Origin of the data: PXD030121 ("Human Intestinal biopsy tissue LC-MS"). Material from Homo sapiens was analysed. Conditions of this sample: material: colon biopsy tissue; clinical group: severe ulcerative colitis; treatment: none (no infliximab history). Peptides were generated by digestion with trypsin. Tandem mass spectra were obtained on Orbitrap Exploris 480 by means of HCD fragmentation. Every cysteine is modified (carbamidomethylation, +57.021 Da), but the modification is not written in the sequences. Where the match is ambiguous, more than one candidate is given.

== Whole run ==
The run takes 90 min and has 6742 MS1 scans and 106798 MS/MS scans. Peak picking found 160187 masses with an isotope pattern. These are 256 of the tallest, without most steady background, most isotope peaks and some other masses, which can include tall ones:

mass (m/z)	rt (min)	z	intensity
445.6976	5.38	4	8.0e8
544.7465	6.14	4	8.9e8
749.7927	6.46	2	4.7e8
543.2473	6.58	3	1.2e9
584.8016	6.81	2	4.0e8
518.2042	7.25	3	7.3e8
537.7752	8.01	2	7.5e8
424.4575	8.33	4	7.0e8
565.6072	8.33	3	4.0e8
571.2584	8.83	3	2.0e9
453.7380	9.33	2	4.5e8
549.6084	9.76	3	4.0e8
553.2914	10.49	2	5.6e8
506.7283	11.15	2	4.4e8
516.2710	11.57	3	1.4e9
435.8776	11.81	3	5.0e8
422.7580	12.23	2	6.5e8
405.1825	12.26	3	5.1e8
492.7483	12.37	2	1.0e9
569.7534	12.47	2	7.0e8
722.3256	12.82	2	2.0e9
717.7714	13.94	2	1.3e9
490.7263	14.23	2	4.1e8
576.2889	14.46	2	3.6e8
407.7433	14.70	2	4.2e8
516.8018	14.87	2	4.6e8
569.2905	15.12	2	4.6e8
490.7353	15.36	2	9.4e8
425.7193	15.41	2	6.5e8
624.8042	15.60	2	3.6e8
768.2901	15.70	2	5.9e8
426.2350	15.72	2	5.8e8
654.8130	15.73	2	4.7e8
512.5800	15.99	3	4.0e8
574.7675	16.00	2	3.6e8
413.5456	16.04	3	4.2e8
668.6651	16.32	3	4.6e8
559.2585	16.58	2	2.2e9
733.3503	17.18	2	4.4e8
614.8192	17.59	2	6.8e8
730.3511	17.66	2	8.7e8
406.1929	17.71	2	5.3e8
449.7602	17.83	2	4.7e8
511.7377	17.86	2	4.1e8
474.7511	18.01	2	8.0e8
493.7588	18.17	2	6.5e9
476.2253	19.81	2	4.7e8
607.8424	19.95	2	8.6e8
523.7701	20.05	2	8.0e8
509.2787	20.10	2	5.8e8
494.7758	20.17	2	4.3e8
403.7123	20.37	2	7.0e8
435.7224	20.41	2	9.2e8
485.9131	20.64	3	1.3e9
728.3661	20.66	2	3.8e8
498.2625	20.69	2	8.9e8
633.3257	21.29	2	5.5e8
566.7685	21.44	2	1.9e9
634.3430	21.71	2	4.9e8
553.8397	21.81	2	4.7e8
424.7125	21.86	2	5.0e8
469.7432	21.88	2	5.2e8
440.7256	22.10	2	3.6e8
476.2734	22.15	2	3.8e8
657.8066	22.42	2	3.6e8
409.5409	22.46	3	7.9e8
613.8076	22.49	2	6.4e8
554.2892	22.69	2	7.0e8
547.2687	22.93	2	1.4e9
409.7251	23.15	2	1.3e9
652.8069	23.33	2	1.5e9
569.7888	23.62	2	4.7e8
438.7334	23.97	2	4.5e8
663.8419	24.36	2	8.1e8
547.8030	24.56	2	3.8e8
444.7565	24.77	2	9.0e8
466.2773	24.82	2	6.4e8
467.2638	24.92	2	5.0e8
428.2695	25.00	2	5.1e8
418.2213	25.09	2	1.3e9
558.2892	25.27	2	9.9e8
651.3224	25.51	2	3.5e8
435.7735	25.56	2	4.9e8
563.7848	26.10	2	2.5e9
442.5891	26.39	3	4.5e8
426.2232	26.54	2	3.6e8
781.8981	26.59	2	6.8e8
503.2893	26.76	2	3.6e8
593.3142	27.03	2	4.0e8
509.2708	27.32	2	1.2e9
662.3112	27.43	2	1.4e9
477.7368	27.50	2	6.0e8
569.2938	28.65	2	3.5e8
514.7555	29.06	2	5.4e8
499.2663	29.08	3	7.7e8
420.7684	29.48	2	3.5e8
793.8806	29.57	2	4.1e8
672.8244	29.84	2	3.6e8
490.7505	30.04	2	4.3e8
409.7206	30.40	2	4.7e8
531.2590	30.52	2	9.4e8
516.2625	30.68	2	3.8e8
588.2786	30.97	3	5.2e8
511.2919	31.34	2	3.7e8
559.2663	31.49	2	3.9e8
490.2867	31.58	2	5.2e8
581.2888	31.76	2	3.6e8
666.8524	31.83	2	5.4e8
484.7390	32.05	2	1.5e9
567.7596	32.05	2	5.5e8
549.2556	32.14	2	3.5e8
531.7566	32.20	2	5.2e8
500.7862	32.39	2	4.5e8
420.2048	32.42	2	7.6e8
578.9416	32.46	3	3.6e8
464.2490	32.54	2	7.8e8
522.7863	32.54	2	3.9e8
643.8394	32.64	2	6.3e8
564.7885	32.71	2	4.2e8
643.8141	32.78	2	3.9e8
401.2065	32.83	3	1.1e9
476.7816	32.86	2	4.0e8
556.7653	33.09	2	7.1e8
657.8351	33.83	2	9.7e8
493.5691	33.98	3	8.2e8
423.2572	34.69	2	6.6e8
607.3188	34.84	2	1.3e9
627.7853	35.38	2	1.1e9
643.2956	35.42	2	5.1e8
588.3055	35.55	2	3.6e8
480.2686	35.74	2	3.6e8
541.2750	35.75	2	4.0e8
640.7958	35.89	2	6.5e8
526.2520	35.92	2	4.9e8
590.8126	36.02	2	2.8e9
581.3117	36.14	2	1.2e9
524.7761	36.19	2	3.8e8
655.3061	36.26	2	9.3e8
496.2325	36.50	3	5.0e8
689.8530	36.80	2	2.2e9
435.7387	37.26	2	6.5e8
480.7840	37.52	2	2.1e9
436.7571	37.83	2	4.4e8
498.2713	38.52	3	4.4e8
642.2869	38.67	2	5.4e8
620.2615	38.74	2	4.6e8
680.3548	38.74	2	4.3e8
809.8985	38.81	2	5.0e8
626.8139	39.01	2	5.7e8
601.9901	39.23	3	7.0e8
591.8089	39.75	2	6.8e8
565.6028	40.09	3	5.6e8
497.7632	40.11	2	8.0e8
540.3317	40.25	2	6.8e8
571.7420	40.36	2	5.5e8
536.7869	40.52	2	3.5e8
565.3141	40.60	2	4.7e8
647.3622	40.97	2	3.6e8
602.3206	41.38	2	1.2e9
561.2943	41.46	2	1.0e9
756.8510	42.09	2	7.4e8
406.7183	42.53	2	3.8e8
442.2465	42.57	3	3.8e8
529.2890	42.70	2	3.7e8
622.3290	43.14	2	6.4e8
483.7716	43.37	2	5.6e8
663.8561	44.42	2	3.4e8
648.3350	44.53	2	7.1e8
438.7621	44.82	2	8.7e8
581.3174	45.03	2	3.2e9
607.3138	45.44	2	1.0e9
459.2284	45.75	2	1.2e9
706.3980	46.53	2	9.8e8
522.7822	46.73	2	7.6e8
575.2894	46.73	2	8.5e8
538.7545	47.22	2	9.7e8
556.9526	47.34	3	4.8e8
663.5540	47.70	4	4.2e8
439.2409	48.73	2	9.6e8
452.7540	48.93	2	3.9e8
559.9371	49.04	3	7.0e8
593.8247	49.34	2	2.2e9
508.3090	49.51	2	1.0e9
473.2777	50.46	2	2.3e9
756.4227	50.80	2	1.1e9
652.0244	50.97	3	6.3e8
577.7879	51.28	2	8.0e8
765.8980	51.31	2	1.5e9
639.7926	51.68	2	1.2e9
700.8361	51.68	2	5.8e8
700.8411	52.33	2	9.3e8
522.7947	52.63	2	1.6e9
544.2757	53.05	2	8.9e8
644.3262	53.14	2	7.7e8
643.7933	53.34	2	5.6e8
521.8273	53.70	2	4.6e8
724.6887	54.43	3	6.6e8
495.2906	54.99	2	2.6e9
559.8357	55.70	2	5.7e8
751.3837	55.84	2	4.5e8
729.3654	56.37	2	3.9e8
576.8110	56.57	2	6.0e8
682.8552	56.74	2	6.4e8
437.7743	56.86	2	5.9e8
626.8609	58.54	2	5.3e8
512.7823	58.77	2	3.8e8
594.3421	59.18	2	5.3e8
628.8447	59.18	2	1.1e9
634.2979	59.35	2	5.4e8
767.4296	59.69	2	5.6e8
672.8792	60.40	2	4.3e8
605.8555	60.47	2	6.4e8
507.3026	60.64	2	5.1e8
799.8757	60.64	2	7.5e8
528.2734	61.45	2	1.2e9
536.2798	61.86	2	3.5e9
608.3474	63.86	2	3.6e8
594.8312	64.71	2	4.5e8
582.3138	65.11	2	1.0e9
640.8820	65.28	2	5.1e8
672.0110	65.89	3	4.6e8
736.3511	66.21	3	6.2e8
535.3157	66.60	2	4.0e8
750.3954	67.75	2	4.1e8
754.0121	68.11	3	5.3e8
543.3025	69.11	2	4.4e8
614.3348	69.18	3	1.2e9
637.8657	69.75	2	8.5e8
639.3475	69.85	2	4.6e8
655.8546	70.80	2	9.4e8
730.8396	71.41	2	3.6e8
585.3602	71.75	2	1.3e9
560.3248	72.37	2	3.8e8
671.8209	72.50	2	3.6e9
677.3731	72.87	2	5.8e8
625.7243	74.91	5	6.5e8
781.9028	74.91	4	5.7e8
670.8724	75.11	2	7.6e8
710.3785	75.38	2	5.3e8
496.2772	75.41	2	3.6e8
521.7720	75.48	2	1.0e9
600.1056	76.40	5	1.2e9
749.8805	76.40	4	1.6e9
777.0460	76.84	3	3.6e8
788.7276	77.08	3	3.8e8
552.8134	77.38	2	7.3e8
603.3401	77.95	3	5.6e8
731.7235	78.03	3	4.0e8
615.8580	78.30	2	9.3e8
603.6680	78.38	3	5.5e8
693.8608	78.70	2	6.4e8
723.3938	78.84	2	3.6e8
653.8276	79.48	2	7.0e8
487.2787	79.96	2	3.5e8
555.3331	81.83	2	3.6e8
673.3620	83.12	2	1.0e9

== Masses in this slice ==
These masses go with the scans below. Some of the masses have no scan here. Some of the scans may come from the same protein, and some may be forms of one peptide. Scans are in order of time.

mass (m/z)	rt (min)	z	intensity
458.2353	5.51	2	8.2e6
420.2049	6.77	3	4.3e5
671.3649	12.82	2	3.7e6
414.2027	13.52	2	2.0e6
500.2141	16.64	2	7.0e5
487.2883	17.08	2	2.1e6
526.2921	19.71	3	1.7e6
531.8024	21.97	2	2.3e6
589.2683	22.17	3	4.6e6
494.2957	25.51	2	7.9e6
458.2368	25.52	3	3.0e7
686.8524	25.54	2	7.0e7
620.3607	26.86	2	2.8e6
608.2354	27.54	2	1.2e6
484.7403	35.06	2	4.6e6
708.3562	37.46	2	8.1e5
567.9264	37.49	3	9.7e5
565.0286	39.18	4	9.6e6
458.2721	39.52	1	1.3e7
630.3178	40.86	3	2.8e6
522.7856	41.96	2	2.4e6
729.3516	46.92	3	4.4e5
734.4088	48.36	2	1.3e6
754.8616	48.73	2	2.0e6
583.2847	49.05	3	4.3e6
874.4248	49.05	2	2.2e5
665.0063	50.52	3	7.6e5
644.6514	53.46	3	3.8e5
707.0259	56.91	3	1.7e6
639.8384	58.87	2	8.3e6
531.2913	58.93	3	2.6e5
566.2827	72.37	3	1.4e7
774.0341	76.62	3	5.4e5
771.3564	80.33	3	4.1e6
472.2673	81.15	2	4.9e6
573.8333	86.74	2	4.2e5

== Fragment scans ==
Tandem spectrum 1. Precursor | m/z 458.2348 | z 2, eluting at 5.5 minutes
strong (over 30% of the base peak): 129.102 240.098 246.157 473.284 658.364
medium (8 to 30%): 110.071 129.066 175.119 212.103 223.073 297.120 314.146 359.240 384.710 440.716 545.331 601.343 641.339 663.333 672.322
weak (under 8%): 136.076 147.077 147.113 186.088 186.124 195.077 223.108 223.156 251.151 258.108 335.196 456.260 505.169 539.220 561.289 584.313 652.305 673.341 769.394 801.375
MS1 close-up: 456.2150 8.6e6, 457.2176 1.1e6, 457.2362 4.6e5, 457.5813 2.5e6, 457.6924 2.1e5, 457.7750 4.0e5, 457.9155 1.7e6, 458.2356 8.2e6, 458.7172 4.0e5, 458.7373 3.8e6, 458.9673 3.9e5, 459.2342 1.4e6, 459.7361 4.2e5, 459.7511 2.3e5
Marked peaks: 175.119 y1 +R | 246.157 y2 +A | 359.240 y3 +L | 473.284 y4 +N | 601.343 y5 +Q | 658.364 y6 +G | 258.108 b2 +EQ | 456.260 y4-NH3 | 584.313 y5-NH3 | 641.339 y6-NH3 | 769.394 y7-NH3 | 240.098 b2-H2O | 297.120 b3-H2O | 539.220 b5-H2O | 652.305 b6-H2O | 186.088 internal QG | 314.146 internal QGQ
Possible identities:
* EQGQNLAR (confidence 0.99)
Source protein: Ras-related protein Rap-1A (RAP1A, P62834) (or a close relative)

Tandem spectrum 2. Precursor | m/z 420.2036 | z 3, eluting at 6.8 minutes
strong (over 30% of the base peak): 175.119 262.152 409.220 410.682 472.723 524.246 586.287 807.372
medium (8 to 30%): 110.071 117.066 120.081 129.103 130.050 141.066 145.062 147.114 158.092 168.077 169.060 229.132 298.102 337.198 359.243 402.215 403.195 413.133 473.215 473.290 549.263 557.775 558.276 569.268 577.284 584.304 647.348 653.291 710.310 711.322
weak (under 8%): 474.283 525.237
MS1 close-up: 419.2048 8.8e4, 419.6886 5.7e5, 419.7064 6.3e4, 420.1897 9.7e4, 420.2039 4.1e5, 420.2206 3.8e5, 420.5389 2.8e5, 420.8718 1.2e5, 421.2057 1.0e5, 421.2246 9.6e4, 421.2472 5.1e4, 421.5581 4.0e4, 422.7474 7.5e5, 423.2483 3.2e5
Marked peaks: 175.119 y1 +R | 359.243 y3 +AI | 473.290 y4 +N | 647.348 y6 +SS | 807.372 y7 +C | 472.723 y8++ +H | 557.775 y10++ +GL | 586.287 y11++ +G | 145.062 b2 +SG | 158.092 y1-NH3 | 549.263 y10-NH3++ | 577.284 y11-H2O++ | 117.066 a2 | 110.071 immonium H | 558.276 y10++ isotope
Possible identities:
* SGGLHCSSNAIR (confidence 0.99)
Source protein: WASH complex subunit 4 (WASHC4, Q2M389)

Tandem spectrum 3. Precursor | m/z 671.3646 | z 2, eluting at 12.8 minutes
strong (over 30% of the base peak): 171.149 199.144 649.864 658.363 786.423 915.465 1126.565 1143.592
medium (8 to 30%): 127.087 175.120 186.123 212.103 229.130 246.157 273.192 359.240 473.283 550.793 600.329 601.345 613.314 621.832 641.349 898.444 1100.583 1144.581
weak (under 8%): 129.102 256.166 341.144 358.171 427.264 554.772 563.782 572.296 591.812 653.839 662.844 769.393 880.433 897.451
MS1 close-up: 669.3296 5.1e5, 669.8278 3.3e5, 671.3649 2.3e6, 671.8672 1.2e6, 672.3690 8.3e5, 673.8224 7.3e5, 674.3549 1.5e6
Relative to scan 1, the neutral mass is about 426.26 Da heavier. Recurring here: scan 1's y1, y2, y3, y4, y5 and y6.
Marked peaks: 175.120 y1 +R | 246.157 y2 +A | 359.240 y3 +L | 473.283 y4 +N | 601.345 y5 +Q | 658.363 y6 +G | 786.423 y7 +Q | 915.465 y8 +E | 1143.592 y10 +GK(carb) | 572.296 y10++ | 621.832 y11++ +V | 199.144 b2 +VV | 256.166 b3 +G | 427.264 b4 +K(carb) | 229.130 y2-NH3 | 769.393 y7-NH3 | 897.451 y8-H2O | 898.444 y8-NH3 | 1126.565 y10-NH3 | 563.782 y10-NH3++ | 613.314 y11-NH3++ | 171.149 a2 | 358.171 internal GK(carb)E
Possible identities:
* VVGK(carb)EQGQNLAR (confidence 0.90)
Source protein: Ras-related protein Rap-1A (RAP1A, P62834) (or a close relative)

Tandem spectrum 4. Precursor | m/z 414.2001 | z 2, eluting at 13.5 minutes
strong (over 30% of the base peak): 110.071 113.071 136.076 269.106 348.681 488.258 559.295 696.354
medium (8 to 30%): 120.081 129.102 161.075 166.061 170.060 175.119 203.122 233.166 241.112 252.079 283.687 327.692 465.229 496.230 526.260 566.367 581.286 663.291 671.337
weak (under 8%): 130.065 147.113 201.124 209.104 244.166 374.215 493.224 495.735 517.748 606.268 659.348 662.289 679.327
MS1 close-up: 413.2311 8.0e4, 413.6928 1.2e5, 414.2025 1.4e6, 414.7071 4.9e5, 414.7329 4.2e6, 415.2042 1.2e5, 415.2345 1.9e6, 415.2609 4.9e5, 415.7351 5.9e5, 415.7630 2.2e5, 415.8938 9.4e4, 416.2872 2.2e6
Marked peaks: 175.119 y1 +R | 374.215 y3 +AQ | 488.258 y4 +N | 559.295 y5 +A | 696.354 y6 +H | 348.681 y6++ | 269.106 b2 +MH | 679.327 y6-NH3 | 241.112 a2 | 209.104 internal HA | 110.071 immonium H
Possible identities:
* MHANAQR (confidence 0.99)
Source protein: Gamma-interferon-inducible lysosomal thiol reductase (IFI30, P13284)

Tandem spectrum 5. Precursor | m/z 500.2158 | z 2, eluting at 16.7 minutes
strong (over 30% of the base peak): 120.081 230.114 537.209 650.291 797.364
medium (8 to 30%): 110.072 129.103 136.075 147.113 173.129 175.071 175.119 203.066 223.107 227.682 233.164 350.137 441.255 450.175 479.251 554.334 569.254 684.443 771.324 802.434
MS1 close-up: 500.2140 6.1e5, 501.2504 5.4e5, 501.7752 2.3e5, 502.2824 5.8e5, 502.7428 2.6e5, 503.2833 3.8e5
Marked peaks: 175.119 y1 +R | 450.175 y3 +CD | 537.209 y4 +S | 650.291 y5 +I | 797.364 y6 +F | 203.066 b2 +SD | 350.137 b3 +F | 175.071 a2 | 120.081 immonium F
Possible identities:
* SDFISCDR (confidence 0.99)
Source protein: cAMP-dependent protein kinase inhibitor gamma (PKIG, Q9Y2B9)

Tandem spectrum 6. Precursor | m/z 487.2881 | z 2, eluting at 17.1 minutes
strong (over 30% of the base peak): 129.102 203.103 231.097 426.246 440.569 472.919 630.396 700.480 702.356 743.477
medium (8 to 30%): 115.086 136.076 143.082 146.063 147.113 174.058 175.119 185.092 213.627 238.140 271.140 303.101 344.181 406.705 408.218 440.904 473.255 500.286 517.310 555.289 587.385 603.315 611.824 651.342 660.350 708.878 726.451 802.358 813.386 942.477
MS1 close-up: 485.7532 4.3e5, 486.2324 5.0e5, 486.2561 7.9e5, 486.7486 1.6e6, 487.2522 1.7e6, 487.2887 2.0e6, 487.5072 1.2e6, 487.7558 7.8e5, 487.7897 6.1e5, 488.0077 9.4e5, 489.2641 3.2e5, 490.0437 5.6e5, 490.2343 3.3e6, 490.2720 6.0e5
Marked peaks: 147.113 y1 +K | 517.310 y4 +QK(carb)A | 630.396 y5 +I | 743.477 y6 +L | 231.097 b2 +TE | 344.181 b3 +L | 129.102 y1-H2O | 500.286 y4-NH3 | 726.451 y6-NH3 | 203.103 a2
Possible identities:
* TELIQK(carb)AK (confidence 0.90)
Source protein: 14-3-3 protein theta (YWHAQ, P27348)

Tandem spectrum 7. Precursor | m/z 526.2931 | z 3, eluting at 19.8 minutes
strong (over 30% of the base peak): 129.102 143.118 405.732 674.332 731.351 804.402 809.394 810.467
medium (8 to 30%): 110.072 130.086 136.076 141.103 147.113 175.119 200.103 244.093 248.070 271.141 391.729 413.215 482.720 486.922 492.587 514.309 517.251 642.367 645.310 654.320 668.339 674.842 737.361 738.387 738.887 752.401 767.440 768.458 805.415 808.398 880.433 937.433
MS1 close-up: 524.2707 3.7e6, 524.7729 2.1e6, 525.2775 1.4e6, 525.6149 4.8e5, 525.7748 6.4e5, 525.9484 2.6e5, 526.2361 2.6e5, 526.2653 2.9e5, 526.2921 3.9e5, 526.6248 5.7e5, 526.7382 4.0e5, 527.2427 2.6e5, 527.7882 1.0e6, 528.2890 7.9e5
Marked peaks: 175.119 y1 +R | 514.309 y4 +APK(carb) | 642.367 y5 +Q | 810.467 y7 +PA | 405.732 y7++ | 200.103 b2 +AQ | 271.141 b3 +A | 413.215 b5 +AA | 668.339 b8 +PAS
Possible identities:
* AQAAAPASVPAQAPK(carb)R (confidence 0.90)
Source protein: Large ribosomal subunit protein eL29 (RPL29, P47914)

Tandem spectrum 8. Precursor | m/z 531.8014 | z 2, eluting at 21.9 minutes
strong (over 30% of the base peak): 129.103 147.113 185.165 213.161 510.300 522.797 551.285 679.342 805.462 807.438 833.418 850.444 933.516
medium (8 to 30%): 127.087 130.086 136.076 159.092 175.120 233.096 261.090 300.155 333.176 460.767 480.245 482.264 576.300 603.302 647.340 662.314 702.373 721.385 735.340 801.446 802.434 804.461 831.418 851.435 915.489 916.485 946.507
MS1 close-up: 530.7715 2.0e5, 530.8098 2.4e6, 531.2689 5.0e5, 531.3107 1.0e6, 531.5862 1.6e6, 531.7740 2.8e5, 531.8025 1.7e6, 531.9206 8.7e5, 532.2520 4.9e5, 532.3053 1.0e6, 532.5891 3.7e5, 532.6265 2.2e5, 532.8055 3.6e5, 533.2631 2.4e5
Marked peaks: 147.113 y1 +K | 333.176 y3 +GE | 480.245 y4 +F | 551.285 y5 +A | 679.342 y6 +Q | 850.444 y7 +K(carb) | 482.264 y8++ +L | 213.161 b2 +VL | 916.485 b8 | 129.103 y1-H2O | 130.086 y1-NH3 | 662.314 y6-NH3 | 833.418 y7-NH3 | 946.507 y8-NH3 | 185.165 a2 | 522.797 precursor-H2O++
Possible identities:
* VLK(carb)QAFGEK (confidence 0.90)
Source protein: Syntenin-1 (SDCBP, O00560)

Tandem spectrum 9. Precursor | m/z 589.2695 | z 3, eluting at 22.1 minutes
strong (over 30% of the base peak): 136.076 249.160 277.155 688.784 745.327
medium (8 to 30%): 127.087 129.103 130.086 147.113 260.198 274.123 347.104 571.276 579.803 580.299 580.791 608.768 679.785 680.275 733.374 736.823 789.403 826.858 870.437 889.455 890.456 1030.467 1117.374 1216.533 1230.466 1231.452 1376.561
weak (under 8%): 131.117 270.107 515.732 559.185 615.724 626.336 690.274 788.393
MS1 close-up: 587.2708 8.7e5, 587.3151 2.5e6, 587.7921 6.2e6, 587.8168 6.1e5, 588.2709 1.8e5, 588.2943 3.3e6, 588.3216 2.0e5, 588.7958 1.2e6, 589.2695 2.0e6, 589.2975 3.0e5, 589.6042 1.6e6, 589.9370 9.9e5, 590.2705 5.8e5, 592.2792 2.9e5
Marked peaks: 147.113 y1 +K | 260.198 y2 +I | 733.374 y6 | 870.437 y7 +H | 1030.467 y8 +C | 515.732 y8++ | 1216.533 y10 +GE | 608.768 y10++ | 1376.561 y11 +C | 688.784 y11++ | 745.327 y12++ +I | 826.858 y13++ +Y | 277.155 b2 +IY | 129.103 y1-H2O | 130.086 y1-NH3 | 679.785 y11-H2O++ | 680.275 b11-H2O++ | 249.160 a2 | 274.123 internal IC | 347.104 internal CGE | 136.076 immonium Y
Possible identities:
* IYICGECHTENEIK (confidence 0.99)
Source protein: DNA-directed RNA polymerases I, II, and III subunit RPABC4 (POLR2K, P53803)

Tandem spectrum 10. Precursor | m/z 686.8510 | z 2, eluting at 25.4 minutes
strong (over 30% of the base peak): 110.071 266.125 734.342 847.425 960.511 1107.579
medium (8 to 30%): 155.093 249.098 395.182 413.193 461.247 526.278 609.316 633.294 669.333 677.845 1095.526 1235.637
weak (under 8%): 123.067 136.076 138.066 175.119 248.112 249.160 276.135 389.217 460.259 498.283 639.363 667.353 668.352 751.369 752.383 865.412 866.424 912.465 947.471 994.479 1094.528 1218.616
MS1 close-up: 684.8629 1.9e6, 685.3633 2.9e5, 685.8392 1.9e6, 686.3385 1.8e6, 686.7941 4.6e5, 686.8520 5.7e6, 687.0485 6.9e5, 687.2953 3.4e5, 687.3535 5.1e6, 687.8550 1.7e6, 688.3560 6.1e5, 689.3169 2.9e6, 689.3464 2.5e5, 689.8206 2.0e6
Marked peaks: 175.119 y1 +R | 461.247 y4 +TQG | 633.294 y6 +GD | 734.342 y7 +T | 847.425 y8 +L | 960.511 y9 +L | 1107.579 y10 +F | 1235.637 y11 +Q | 266.125 b2 +HQ | 413.193 b3 +F | 526.278 b4 +L | 639.363 b5 +L | 912.465 b8 +TGD | 1218.616 y11-NH3 | 609.316 y11-H2O++ | 248.112 b2-H2O | 249.098 b2-NH3 | 395.182 b3-H2O | 498.283 a4 | 677.845 precursor-H2O++ | 276.135 internal QF | 389.217 internal QFL | 110.071 immonium H
Possible identities:
* HQFLLTGDTQGR (confidence 0.99)
Source protein: Alpha-1B-glycoprotein (A1BG, P04217)

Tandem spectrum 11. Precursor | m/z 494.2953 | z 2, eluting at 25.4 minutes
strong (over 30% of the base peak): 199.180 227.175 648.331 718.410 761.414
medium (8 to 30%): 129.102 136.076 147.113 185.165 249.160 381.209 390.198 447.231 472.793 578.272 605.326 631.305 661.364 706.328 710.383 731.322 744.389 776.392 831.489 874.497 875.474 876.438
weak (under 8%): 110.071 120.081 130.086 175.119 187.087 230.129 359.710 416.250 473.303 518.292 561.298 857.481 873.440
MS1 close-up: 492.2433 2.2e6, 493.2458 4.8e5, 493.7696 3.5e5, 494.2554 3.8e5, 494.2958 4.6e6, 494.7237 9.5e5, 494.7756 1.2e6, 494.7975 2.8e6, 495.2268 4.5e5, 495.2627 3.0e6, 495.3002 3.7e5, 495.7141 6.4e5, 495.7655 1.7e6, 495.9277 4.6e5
Marked peaks: 147.113 y1 +K | 390.198 y4 +GAD | 561.298 y5 +K(carb) | 648.331 y6 +S | 761.414 y7 +L | 381.209 y7++ | 874.497 y8 +L | 227.175 b2 +LL | 129.102 y1-H2O | 130.086 y1-NH3 | 187.087 y4-NH3++ | 631.305 y6-NH3 | 744.389 y7-NH3 | 199.180 a2
Possible identities:
* LLLSK(carb)GADK (confidence 0.90)
Source protein: Myotrophin (MTPN, P58546)

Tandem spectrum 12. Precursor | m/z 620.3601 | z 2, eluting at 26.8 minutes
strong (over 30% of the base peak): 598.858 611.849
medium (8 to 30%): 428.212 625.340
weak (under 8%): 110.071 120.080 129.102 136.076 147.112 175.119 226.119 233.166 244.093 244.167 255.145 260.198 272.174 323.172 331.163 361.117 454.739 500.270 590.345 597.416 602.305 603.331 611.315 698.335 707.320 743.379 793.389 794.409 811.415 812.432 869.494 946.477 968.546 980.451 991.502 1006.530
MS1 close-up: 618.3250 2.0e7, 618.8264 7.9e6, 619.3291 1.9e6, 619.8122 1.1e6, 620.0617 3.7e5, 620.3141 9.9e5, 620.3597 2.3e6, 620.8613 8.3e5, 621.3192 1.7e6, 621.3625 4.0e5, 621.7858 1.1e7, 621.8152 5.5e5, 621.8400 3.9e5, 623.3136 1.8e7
Marked peaks: 175.119 y1 +R | 272.174 y2 +P | 597.416 y5 +LLV | 869.494 b7 | 968.546 b8 +V | 255.145 y2-NH3 | 611.849 precursor-NH3++
Possible identities:
* RGEK(carb)ELLVPR (confidence 0.30)
* (carb)-RGEKELLVPR (confidence 0.05)
* other (confidence 0.65)
Source protein: Alpha-1B-glycoprotein (A1BG, P04217), if the peptide is right

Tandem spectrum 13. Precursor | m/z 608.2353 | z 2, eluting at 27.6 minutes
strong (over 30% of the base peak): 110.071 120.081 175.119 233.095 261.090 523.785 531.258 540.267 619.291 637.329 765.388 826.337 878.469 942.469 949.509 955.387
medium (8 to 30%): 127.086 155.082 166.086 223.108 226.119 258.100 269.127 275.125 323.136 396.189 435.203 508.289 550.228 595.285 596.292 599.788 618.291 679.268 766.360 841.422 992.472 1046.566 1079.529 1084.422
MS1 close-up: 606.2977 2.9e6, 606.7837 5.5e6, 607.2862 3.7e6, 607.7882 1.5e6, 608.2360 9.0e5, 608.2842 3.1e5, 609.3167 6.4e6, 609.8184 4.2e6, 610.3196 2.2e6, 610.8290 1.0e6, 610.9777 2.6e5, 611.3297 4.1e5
Marked peaks: 175.119 y1 +R | 435.203 y3 +ME | 550.228 y4 +D | 679.268 y5 +E | 826.337 y6 +F | 955.387 y7 +E | 1084.422 y8 +E | 261.090 b2 +ME | 233.095 a2 | 120.081 immonium F
Possible identities:
* MEEFEDMER (confidence 0.99)
Source protein: Gamma-interferon-inducible lysosomal thiol reductase (IFI30, P13284)

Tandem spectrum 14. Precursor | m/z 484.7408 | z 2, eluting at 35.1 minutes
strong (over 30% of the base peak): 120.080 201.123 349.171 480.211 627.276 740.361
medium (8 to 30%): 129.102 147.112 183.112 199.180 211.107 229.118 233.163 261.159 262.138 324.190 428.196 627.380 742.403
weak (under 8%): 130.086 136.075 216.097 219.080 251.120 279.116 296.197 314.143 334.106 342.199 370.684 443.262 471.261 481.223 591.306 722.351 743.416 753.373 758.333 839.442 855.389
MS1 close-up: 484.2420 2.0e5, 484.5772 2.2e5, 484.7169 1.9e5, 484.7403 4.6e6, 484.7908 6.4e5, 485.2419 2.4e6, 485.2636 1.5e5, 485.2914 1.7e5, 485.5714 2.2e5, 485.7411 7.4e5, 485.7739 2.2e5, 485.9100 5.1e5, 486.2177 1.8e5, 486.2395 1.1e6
Marked peaks: 147.112 y1 +K | 262.138 y2 +D | 349.171 y3 +S | 480.211 y4 +M | 627.276 y5 +F | 314.143 y5++ | 740.361 y6 +I | 370.684 y6++ | 229.118 b2 +EV | 342.199 b3 +I | 129.102 y1-H2O | 130.086 y1-NH3 | 722.351 y6-H2O | 211.107 b2-H2O | 324.190 b3-H2O | 471.261 b4-H2O | 201.123 a2 | 219.080 internal MS | 233.163 internal IF-CO | 251.120 internal FM-CO | 261.159 internal IF | 279.116 internal FM | 334.106 internal MSD | 120.080 immonium F
Possible identities:
* EVIFMSDK (confidence 0.99)
Source protein: Deoxycytidylate deaminase (DCTD, P32321)

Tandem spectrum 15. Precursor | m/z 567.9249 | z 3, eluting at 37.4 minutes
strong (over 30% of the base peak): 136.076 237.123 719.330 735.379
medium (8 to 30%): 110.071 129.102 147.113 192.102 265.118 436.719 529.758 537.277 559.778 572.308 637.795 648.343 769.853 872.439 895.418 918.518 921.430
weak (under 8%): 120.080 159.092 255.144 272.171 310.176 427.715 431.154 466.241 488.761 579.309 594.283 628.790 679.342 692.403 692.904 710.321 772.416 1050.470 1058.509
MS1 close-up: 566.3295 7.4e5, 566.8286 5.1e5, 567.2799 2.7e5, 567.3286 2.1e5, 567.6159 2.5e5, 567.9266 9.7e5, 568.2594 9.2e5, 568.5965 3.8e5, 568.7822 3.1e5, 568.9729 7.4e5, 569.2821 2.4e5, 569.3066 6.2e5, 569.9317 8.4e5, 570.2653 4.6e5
Marked peaks: 272.171 y2 +PR | 648.343 y5 +FTQ | 735.379 y6 +S | 872.439 y7 +H | 436.719 y7++ | 1058.509 y8 +W | 529.758 y8++ | 594.283 y9++ +E | 637.795 y10++ +S | 719.330 y11++ +Y | 769.853 y12++ +T | 265.118 b2 +YT | 255.144 y2-NH3 | 427.715 y7-H2O++ | 628.790 y10-H2O++ | 710.321 y11-H2O++ | 237.123 a2 | 110.071 immonium H | 120.080 immonium F | 136.076 immonium Y | 159.092 immonium W
Possible identities:
* YTYSEWHSFTQPR (confidence 0.99)
Source protein: Desmocollin-2 (DSC2, Q02487) (or a close relative)

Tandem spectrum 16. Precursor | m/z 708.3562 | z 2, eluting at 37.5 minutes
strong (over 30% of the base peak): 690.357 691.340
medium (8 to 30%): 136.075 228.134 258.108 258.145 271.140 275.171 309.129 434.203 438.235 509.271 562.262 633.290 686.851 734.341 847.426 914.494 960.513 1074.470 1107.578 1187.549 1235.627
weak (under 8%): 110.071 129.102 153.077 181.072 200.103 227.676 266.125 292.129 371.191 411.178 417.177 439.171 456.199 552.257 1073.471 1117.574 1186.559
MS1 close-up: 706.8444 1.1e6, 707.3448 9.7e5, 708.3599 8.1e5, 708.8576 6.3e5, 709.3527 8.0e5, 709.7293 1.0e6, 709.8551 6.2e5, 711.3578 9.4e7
Compared with scan 10, this peptide measures about 43.01 Da heavier. Recurring here: scan 10's y6, y7, y8, y9, y10 and y11. Moved by the same mass: that scan's b2 to 309.129, b3 to 456.199.
Marked peaks: 633.290 y6 | 734.341 y7 +T | 847.426 y8 +L | 960.513 y9 +L | 1107.578 y10 +F | 1235.627 y11 +Q | 181.072 b1 +(carb)-H | 309.129 b2 +Q | 456.199 b3 +F | 439.171 b3-NH3 | 552.257 b4-NH3 | 153.077 a1 | 110.071 immonium H
Possible identities:
* (carb)-HQFLLTGDTQGR (confidence 0.90)
Source protein: Alpha-1B-glycoprotein (A1BG, P04217)

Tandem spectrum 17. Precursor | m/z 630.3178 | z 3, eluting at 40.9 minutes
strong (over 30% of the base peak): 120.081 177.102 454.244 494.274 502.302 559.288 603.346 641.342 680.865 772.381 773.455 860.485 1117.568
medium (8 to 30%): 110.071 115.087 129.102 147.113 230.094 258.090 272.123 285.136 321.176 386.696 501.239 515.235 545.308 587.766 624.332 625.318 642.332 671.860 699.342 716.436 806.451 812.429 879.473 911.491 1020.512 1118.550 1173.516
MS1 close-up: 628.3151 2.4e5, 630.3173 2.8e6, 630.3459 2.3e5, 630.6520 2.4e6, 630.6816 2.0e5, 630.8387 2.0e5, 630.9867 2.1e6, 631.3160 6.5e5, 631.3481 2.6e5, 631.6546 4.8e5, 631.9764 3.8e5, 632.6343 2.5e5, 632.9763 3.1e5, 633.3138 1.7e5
Marked peaks: 147.113 y1 +K | 502.302 y5 | 603.346 y6 +T | 716.436 y7 +L | 773.455 y8 +G | 860.485 y9 +S | 1020.512 y10 +C | 1117.568 y11 +P | 559.288 y11++ | 494.274 b4 | 641.342 b5 +F | 321.176 b5++ | 772.381 b6 +M | 386.696 b6++ | 515.235 b8++ +PC | 1173.516 b10 +SG | 129.102 y1-H2O | 230.094 internal PC-CO | 258.090 internal PC | 285.136 internal HF | 110.071 immonium H | 120.081 immonium F
Possible identities:
* KDIHFMPCSGLTGANLK (confidence 0.65)
* KDIHFMPCSGLTGANIK (confidence 0.35)
Source protein: Eukaryotic peptide chain release factor GTP-binding subunit ERF3A (GSPT1, P15170) (or a close relative)

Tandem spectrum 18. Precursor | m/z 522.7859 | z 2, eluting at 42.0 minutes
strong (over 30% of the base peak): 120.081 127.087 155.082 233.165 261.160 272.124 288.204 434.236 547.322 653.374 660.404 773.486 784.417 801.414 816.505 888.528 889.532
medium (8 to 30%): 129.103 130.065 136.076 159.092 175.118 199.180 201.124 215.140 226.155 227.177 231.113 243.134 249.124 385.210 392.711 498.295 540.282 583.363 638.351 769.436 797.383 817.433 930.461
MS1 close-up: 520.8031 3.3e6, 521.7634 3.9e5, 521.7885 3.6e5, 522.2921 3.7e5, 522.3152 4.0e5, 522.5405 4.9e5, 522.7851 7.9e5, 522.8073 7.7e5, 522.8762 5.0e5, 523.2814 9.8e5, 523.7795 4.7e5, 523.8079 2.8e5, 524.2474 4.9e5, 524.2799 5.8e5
Marked peaks: 175.118 y1 +R | 288.204 y2 +I | 653.374 y5 +LHD | 784.417 y6 +M | 392.711 y6++ | 261.160 b2 +FI | 233.165 a2 | 120.081 immonium F
Possible identities:
* FIMLHDIR (confidence 0.99)
Source protein: Trafficking protein particle complex subunit 2 (TRAPPC2, P0DI81)

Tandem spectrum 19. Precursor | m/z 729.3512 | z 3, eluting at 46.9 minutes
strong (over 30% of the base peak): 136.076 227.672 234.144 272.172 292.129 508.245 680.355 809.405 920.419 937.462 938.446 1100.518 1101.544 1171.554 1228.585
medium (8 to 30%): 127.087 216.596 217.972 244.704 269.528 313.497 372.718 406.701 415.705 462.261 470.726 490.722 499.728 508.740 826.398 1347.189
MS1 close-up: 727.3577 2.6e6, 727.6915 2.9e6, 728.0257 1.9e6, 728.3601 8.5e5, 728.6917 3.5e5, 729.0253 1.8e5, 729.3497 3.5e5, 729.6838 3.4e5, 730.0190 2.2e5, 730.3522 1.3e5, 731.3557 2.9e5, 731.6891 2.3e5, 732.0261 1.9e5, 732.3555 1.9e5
Marked peaks: 234.144 y2 +SK | 462.261 y4 +DI | 680.355 y6 +AF | 809.405 y7 +E | 937.462 y8 +Q | 1100.518 y9 +Y | 1171.554 y10 +A | 1228.585 y11 +G | 415.705 b7++ | 508.245 b9++ +QG | 920.419 b16++ | 406.701 b7-H2O++ | 470.726 b8-H2O++ | 499.728 b9-NH3++ | 272.172 a2 | 292.129 internal YQ | 136.076 immonium Y
Possible identities:
* K(carb)QTIDNSQGAYQEAFDISK (confidence 0.60)
* (carb)-KQTIDNSQGAYQEAFDISK (confidence 0.30)
Source protein: 14-3-3 protein theta (YWHAQ, P27348)

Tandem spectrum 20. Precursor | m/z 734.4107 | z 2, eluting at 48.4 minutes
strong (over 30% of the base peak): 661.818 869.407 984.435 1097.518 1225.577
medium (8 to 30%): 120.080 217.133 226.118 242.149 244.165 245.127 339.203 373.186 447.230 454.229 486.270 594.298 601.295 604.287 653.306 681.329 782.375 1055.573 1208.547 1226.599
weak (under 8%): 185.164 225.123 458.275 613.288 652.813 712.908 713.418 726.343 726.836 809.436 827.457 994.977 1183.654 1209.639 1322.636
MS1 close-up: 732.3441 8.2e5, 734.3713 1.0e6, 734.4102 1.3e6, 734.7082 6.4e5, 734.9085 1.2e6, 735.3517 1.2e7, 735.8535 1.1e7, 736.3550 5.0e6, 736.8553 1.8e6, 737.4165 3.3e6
Marked peaks: 244.165 y2 +PK | 713.418 y6 | 827.457 y7 +N | 1055.573 y9 +DI | 242.149 b2 +IQ | 1209.639 y10-NH3 | 225.123 b2-NH3
Possible identities:
* IQK(carb)DINELNLPK (confidence 0.40)
* other (confidence 0.60)
Source protein: NEDD8-conjugating enzyme Ubc12 (UBE2M, P61081), if the peptide is right

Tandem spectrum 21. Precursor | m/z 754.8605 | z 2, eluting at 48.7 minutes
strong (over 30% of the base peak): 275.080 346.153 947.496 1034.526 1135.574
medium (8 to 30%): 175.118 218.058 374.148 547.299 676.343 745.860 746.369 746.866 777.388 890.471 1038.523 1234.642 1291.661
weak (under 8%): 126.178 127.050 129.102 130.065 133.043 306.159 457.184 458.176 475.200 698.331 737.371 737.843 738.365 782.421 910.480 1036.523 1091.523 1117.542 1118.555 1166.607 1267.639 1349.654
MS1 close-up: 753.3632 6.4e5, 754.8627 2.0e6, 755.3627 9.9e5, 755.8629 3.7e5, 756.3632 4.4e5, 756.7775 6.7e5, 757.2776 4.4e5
Marked peaks: 175.118 y1 +R | 306.159 y2 +M | 547.299 y4 +QL | 676.343 y5 +E | 777.388 y6 +T | 890.471 y7 +L | 947.496 y8 +G | 1034.526 y9 +S | 1135.574 y10 +T | 1234.642 y11 +V | 1291.661 y12 +G | 218.058 b2 +CG | 275.080 b3 +G | 374.148 b4 +V | 475.200 b5 +T | 1118.555 y10-NH3 | 457.184 b5-H2O | 133.043 a1 | 346.153 a4 | 745.860 precursor-H2O++
Possible identities:
* CGGVTSGLTEQLMR (confidence 0.99)
Source protein: Cytotoxic granule associated RNA binding protein TIA1 (TIA1, P31483)

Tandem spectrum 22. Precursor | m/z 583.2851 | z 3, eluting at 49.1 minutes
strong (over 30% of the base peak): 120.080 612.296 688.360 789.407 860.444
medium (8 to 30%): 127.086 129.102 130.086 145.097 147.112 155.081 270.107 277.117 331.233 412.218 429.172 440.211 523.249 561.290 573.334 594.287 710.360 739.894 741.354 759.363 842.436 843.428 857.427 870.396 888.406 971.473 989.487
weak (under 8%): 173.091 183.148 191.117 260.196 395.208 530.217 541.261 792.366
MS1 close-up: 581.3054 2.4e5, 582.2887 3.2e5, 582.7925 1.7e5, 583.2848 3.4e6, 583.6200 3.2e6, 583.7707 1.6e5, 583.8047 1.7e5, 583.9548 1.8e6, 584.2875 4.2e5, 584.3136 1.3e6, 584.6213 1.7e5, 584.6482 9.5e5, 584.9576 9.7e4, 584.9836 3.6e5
Marked peaks: 147.112 y1 +K | 260.196 y2 +I | 331.233 y3 +A | 573.334 y5 +NQ | 688.360 y6 +D | 789.407 y7 +T | 395.208 y7++ | 860.444 y8 +A | 989.487 y9 +E | 155.081 b2 +GP | 270.107 b3 +D | 440.211 b5 +GL | 541.261 b6 +T | 612.296 b7 +A | 759.363 b8 +F | 888.406 b9 +E | 129.102 y1-H2O | 130.086 y1-NH3 | 842.436 y8-H2O | 971.473 y9-H2O | 523.249 b6-H2O | 594.287 b7-H2O | 741.354 b8-H2O | 870.396 b9-H2O | 127.086 a2 | 412.218 a5 | 145.097 internal TA-CO | 173.091 internal TA | 277.117 internal FE | 429.172 internal DNQA | 120.080 immonium F
Possible identities:
* GPDGLTAFEATDNQAIK (confidence 0.98)
Source protein: Myotrophin (MTPN, P58546)

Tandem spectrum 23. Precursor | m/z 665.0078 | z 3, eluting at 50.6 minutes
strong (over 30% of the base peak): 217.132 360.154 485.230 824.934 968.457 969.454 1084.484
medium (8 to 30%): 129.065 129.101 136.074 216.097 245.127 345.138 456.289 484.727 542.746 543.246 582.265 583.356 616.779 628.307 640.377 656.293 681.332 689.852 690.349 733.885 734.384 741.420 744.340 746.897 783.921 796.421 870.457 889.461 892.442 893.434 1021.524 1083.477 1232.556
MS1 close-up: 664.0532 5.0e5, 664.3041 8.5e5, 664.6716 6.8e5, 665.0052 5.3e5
Marked peaks: 893.434 y7 | 1021.524 y8 +K | 690.349 y11++ +CVV | 746.897 y12++ +L | 796.421 y13++ +V | 824.934 y14++ +G | 889.461 y15++ +E | 216.097 b2 +TN | 345.138 b3 +E | 129.101 y1-H2O | 681.332 y11-H2O++ | 136.074 immonium Y
Possible identities:
* TNEGVLCVVKPLN(deam)YEEK (confidence 0.80)
* other (confidence 0.20)
Source protein: Desmocollin-2 (DSC2, Q02487), if the peptide is right

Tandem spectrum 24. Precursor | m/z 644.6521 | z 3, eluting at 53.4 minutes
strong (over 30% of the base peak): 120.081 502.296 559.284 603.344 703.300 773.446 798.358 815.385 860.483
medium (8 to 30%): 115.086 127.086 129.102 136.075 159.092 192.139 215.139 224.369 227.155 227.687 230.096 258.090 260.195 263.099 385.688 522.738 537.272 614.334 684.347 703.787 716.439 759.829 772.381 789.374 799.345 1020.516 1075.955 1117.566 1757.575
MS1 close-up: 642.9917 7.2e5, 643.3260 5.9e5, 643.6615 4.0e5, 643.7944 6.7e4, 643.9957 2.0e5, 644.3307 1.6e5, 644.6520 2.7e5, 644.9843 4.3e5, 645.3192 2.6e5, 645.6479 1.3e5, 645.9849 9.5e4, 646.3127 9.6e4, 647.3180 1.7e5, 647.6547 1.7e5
Marked peaks: 260.195 y2 +IK | 502.296 y5 +GAN | 603.344 y6 +T | 716.439 y7 +L | 773.446 y8 +G | 860.483 y9 +S | 1020.516 y10 +C | 1117.566 y11 +P | 559.284 y11++ | 537.272 b4 | 684.347 b5 +F | 815.385 b6 +M | 129.102 y1-H2O | 798.358 b6-NH3 | 215.139 internal LT | 230.096 internal PC-CO | 258.090 internal PC | 120.081 immonium F
Possible identities:
* K(carb)DIHFMPCSGLTGANIK (confidence 0.80)
* other (confidence 0.20)
Source protein: Eukaryotic peptide chain release factor GTP-binding subunit ERF3A (GSPT1, P15170) (or a close relative), if the peptide is right

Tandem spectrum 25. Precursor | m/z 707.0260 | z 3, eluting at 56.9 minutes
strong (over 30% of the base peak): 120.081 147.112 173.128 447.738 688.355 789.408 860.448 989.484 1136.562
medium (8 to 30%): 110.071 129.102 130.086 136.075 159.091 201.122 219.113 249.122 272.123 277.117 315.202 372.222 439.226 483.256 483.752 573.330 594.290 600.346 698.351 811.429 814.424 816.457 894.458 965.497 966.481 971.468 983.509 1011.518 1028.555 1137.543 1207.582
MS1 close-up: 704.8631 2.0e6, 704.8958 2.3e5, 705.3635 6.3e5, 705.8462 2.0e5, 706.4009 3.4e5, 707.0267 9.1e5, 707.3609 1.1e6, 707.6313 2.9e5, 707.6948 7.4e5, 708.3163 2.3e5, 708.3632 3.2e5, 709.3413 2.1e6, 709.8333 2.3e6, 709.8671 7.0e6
Compared with scan 22, the neutral mass is about 371.22 Da heavier. Recurring here: that scan's y1, y5, y6, y7, y8 and y9. Moved by the same mass: that scan's b5 to 811.429 (b8 here), b7 to 983.509 (b10 here).
Marked peaks: 147.112 y1 +K | 573.330 y5 | 688.355 y6 +D | 789.408 y7 +T | 860.448 y8 +A | 989.484 y9 +E | 1136.562 y10 +F | 1207.582 y11 +A | 201.122 b2 +TV | 372.222 b3 +K(carb) | 698.351 b7 | 811.429 b8 +L | 983.509 b10 +TA | 129.102 y1-H2O | 130.086 y1-NH3 | 971.468 y9-H2O | 894.458 b9-H2O | 447.738 b9-H2O++ | 965.497 b10-H2O | 966.481 b10-NH3 | 483.256 b10-H2O++ | 483.752 b10-NH3++ | 173.128 a2 | 219.113 internal AF | 249.122 internal FE-CO | 277.117 internal FE | 120.081 immonium F
Possible identities:
* TVK(carb)GPDGLTAFEATDNQAIK (confidence 0.85)
* other (confidence 0.15)
Source protein: Myotrophin (MTPN, P58546)

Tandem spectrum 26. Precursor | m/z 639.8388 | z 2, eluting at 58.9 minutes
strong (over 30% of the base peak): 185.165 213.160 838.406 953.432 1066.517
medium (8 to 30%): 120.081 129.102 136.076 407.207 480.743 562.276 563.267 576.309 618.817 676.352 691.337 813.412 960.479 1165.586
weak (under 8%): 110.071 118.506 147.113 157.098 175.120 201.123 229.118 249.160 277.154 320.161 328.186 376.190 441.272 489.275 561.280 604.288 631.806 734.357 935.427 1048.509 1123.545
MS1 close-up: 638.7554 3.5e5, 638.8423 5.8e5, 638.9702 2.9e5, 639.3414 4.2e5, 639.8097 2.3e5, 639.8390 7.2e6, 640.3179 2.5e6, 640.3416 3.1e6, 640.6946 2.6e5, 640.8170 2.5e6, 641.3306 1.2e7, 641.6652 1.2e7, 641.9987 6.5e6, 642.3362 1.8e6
Marked peaks: 175.120 y1 +R | 376.190 y3 +NS | 489.275 y4 +I | 576.309 y5 +S | 691.337 y6 +D | 838.406 y7 +F | 953.432 y8 +D | 1066.517 y9 +I | 1165.586 y10 +V | 213.160 b2 +IV | 441.272 b4 +ID | 935.427 y8-H2O | 1048.509 y9-H2O | 185.165 a2 | 201.123 internal SI | 229.118 internal ID | 328.186 internal VID | 120.081 immonium F
Possible identities:
* IVIDFDSINSR (confidence 0.99)
Source protein: Deoxycytidylate deaminase (DCTD, P32321)

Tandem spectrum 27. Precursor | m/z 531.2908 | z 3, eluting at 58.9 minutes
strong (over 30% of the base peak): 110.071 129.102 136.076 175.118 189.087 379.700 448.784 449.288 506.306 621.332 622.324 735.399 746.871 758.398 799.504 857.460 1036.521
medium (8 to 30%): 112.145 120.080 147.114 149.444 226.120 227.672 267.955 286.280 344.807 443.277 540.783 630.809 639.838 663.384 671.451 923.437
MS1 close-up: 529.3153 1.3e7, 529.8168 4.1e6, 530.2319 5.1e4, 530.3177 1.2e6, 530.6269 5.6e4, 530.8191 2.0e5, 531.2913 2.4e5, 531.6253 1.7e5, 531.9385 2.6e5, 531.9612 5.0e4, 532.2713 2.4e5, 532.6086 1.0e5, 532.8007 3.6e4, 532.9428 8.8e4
Marked peaks: 175.118 y1 +R | 506.306 y4 +FAL | 621.332 y5 +D | 758.398 y6 +H | 379.700 y6++ | 857.460 y7 +V | 663.384 y11++ | 622.324 b5 | 735.399 b6 +L | 110.071 immonium H | 120.080 immonium F
Possible identities:
* HEELILVHDFALR (confidence 0.99)
Source protein: Ankyrin repeat domain-containing protein SOWAHD (SOWAHD, A6NJG2)

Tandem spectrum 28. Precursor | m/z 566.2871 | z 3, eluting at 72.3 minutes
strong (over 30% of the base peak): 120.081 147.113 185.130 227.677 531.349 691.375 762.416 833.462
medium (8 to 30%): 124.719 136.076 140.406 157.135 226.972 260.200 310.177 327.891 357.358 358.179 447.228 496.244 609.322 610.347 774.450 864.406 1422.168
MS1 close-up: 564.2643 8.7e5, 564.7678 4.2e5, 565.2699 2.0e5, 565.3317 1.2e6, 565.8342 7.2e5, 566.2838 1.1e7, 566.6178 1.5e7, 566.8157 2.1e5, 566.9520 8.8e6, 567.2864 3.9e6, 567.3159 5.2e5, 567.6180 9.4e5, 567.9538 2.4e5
Marked peaks: 147.113 y1 +K | 260.200 y2 +L | 531.349 y5 +ASL | 691.375 y6 +C | 762.416 y7 +A | 833.462 y8 +A | 185.130 b2 +LA | 447.228 b4 +FD | 864.406 b8 | 157.135 a2 | 120.081 immonium F
Possible identities:
* LAFDMATNAACASLLK (confidence 0.99)
Source protein: Osteoclast-stimulating factor 1 (OSTF1, Q92882)

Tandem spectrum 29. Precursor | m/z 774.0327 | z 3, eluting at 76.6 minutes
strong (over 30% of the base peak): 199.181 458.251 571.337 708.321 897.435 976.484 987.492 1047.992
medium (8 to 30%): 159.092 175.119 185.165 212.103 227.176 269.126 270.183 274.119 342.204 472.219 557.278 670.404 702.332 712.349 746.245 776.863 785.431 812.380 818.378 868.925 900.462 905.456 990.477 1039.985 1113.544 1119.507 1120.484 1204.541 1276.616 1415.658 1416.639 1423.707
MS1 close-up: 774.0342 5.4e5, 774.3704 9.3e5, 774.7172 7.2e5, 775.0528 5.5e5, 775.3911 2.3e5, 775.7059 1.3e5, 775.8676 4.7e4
Marked peaks: 175.119 y1 +R | 458.251 y3 +PW | 571.337 y4 +L | 670.404 y5 +V | 785.431 y6 +D | 900.462 y7 +D | 987.492 y8 +S | 1204.541 y10 +GC | 708.321 y12++ +PN | 270.183 b3 +IVG | 905.456 b9 | 185.165 a2 | 269.126 internal PNG | 159.092 immonium W
Possible identities:
* IVGIGYNGMPNGCSDDVLPWR (confidence 0.99)
Source protein: Deoxycytidylate deaminase (DCTD, P32321)
Probably mixed in: LIDWGLAEFYHPAQEYNVR, 3+, precursor 774.39. Ions: 227.176 b2 | 342.204 b3 | 976.484 y8 | 1113.544 y9 | 1276.616 y10

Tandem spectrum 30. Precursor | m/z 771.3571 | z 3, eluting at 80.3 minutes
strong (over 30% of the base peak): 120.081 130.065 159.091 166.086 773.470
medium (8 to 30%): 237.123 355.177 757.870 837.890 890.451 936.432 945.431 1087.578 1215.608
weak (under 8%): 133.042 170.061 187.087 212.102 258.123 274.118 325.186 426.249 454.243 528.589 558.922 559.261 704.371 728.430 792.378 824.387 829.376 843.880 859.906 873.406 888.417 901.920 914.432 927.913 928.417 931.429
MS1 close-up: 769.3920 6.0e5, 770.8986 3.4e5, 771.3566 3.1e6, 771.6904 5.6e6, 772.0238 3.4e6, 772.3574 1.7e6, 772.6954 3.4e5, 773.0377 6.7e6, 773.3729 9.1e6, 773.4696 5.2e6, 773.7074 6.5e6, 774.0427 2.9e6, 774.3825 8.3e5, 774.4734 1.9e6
Marked peaks: 166.086 y1 +F | 237.123 y2 +A | 890.451 b7 | 1215.608 b10 +PLD | 757.870 b13++ +QGN | 837.890 b14++ +C | 873.406 b15++ +A | 901.920 b16++ +G | 945.431 b17++ +S | 829.376 b14-NH3++ | 936.432 b17-H2O++ | 212.102 internal PN | 258.123 internal WA | 274.118 internal SW | 325.186 internal PNL | 704.371 internal PNLIHE | 120.081 immonium F | 133.042 immonium C(cam) | 159.091 immonium W
Possible identities:
* WPNLIHEPLDQGNCAGSWAF (confidence 0.90)
Source protein: Tubulointerstitial nephritis antigen-like (TINAGL1, Q9GZM7)

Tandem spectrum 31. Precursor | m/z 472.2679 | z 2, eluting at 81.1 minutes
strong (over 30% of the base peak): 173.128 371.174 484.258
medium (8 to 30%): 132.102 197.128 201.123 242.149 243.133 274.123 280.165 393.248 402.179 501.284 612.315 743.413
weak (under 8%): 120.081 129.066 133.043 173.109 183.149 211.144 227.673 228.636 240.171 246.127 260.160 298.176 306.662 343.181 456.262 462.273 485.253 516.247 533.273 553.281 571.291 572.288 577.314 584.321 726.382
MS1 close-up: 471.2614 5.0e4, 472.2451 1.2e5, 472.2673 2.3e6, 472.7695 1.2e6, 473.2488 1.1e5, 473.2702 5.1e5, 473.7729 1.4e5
Marked peaks: 132.102 y1 +L | 260.160 y2 +Q | 533.273 y4 +CL | 743.413 y6 +PL | 201.123 b2 +SL | 298.176 b3 +P | 571.291 b5 +LC | 242.149 y2-H2O | 243.133 y2-NH3 | 516.247 y4-NH3 | 726.382 y6-NH3 | 280.165 b3-H2O | 393.248 b4-H2O | 553.281 b5-H2O | 173.128 a2 | 183.149 internal LP-CO | 211.144 internal LP | 246.127 internal LC-CO | 274.123 internal LC | 371.174 internal PLC | 402.179 internal CLQ | 484.258 internal LPLC | 612.315 internal PLCLQ | 133.043 immonium C(cam)
Possible identities:
* SLPLCLQL (confidence 0.99)
Source protein: Gamma-interferon-inducible lysosomal thiol reductase (IFI30, P13284)

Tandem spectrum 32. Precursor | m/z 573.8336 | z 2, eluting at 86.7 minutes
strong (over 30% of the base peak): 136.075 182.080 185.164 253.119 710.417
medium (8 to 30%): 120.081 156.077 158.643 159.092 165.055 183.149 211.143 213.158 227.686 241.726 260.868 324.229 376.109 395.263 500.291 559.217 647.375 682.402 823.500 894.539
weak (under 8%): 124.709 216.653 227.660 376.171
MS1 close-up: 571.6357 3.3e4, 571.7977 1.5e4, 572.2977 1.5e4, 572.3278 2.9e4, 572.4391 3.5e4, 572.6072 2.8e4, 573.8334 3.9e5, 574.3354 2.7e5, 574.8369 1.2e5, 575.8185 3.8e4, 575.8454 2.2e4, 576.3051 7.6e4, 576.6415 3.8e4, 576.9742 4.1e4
Marked peaks: 182.080 y1 +Y | 253.119 y2 +A | 647.375 y6 | 213.158 b2 +LV | 500.291 b4 +WT | 710.417 b6 +PL | 823.500 b7 +L | 894.539 b8 +A | 185.164 a2 | 183.149 internal PL-CO | 211.143 internal PL | 395.263 internal PLLA | 136.075 immonium Y | 159.092 immonium W
Possible identities:
* LVWTPLLAAY (confidence 0.99)
Source protein: Brefeldin A-inhibited guanine nucleotide-exchange protein 2 (ARFGEF2, Q9Y6D5)

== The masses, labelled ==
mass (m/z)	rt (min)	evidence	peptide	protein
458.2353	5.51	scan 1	EQGQNLAR	RAP1A (or a close relative)
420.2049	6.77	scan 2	SGGLHCSSNAIR	WASHC4
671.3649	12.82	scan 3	VVGK(carb)EQGQNLAR	RAP1A (or a close relative)
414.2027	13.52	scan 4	MHANAQR	IFI30
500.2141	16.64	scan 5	SDFISCDR	PKIG
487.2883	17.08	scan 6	TELIQK(carb)AK	YWHAQ
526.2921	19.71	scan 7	AQAAAPASVPAQAPK(carb)R	RPL29
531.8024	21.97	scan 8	VLK(carb)QAFGEK	SDCBP
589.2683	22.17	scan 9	IYICGECHTENEIK	POLR2K
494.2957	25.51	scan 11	LLLSK(carb)GADK	MTPN
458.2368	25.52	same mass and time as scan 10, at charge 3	HQFLLTGDTQGR	A1BG
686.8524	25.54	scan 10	HQFLLTGDTQGR	A1BG
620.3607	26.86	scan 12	RGEK(carb)ELLVPR (only a guess)	A1BG, if the peptide is right
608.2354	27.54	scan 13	MEEFEDMER	IFI30
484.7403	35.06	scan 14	EVIFMSDK	DCTD
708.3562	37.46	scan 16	(carb)-HQFLLTGDTQGR	A1BG
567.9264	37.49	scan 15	YTYSEWHSFTQPR	DSC2 (or a close relative)
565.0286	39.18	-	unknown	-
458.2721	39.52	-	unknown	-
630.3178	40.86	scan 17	KDIHFMPCSGLTGANLK (I or L uncertain)	GSPT1 (or a close relative)
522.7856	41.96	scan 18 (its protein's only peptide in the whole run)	FIMLHDIR	TRAPPC2 (rests on one peptide)
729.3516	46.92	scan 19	K(carb)QTIDNSQGAYQEAFDISK (site uncertain)	YWHAQ
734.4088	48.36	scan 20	IQK(carb)DINELNLPK (only a guess)	UBE2M, if the peptide is right
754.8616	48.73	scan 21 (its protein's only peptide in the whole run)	CGGVTSGLTEQLMR	TIA1 (rests on one peptide)
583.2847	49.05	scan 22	GPDGLTAFEATDNQAIK	MTPN
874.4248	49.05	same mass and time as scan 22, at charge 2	GPDGLTAFEATDNQAIK	MTPN
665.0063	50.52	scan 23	TNEGVLCVVKPLN(deam)YEEK (uncertain)	DSC2, if the peptide is right
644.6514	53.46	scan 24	K(carb)DIHFMPCSGLTGANIK (uncertain)	GSPT1 (or a close relative), if the peptide is right
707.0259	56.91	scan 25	TVK(carb)GPDGLTAFEATDNQAIK	MTPN
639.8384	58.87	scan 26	IVIDFDSINSR	DCTD
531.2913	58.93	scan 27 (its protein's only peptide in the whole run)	HEELILVHDFALR	SOWAHD (rests on one peptide)
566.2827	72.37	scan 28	LAFDMATNAACASLLK	OSTF1
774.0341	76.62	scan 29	IVGIGYNGMPNGCSDDVLPWR	DCTD
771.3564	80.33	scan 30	WPNLIHEPLDQGNCAGSWAF	TINAGL1
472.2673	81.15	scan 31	SLPLCLQL	IFI30
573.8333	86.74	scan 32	LVWTPLLAAY	ARFGEF2

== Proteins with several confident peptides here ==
- Scans 1 and 3: 2 peptides of Ras-related protein Rap-1A (RAP1A, P62834). These scans cover residues 125-136 of its 184 residues. Each could also come from a close relative.
- Scans 4, 13 and 31: 3 peptides of Gamma-interferon-inducible lysosomal thiol reductase (IFI30, P13284). These scans cover residues 149-165 and 188-194 of its 250 residues.
- Scans 6 and 19: 2 peptides of 14-3-3 protein theta (YWHAQ, P27348). These scans cover residues 4-11 and 139-157 of its 245 residues.
- Scans 11, 22 and 25: 3 peptides of Myotrophin (MTPN, P58546). These scans cover residues 86-114 of its 118 residues.
- Scans 14, 26 and 29: 3 peptides of Deoxycytidylate deaminase (DCTD, P32321). These scans cover residues 48-68, 124-131 and 162-172 of its 178 residues.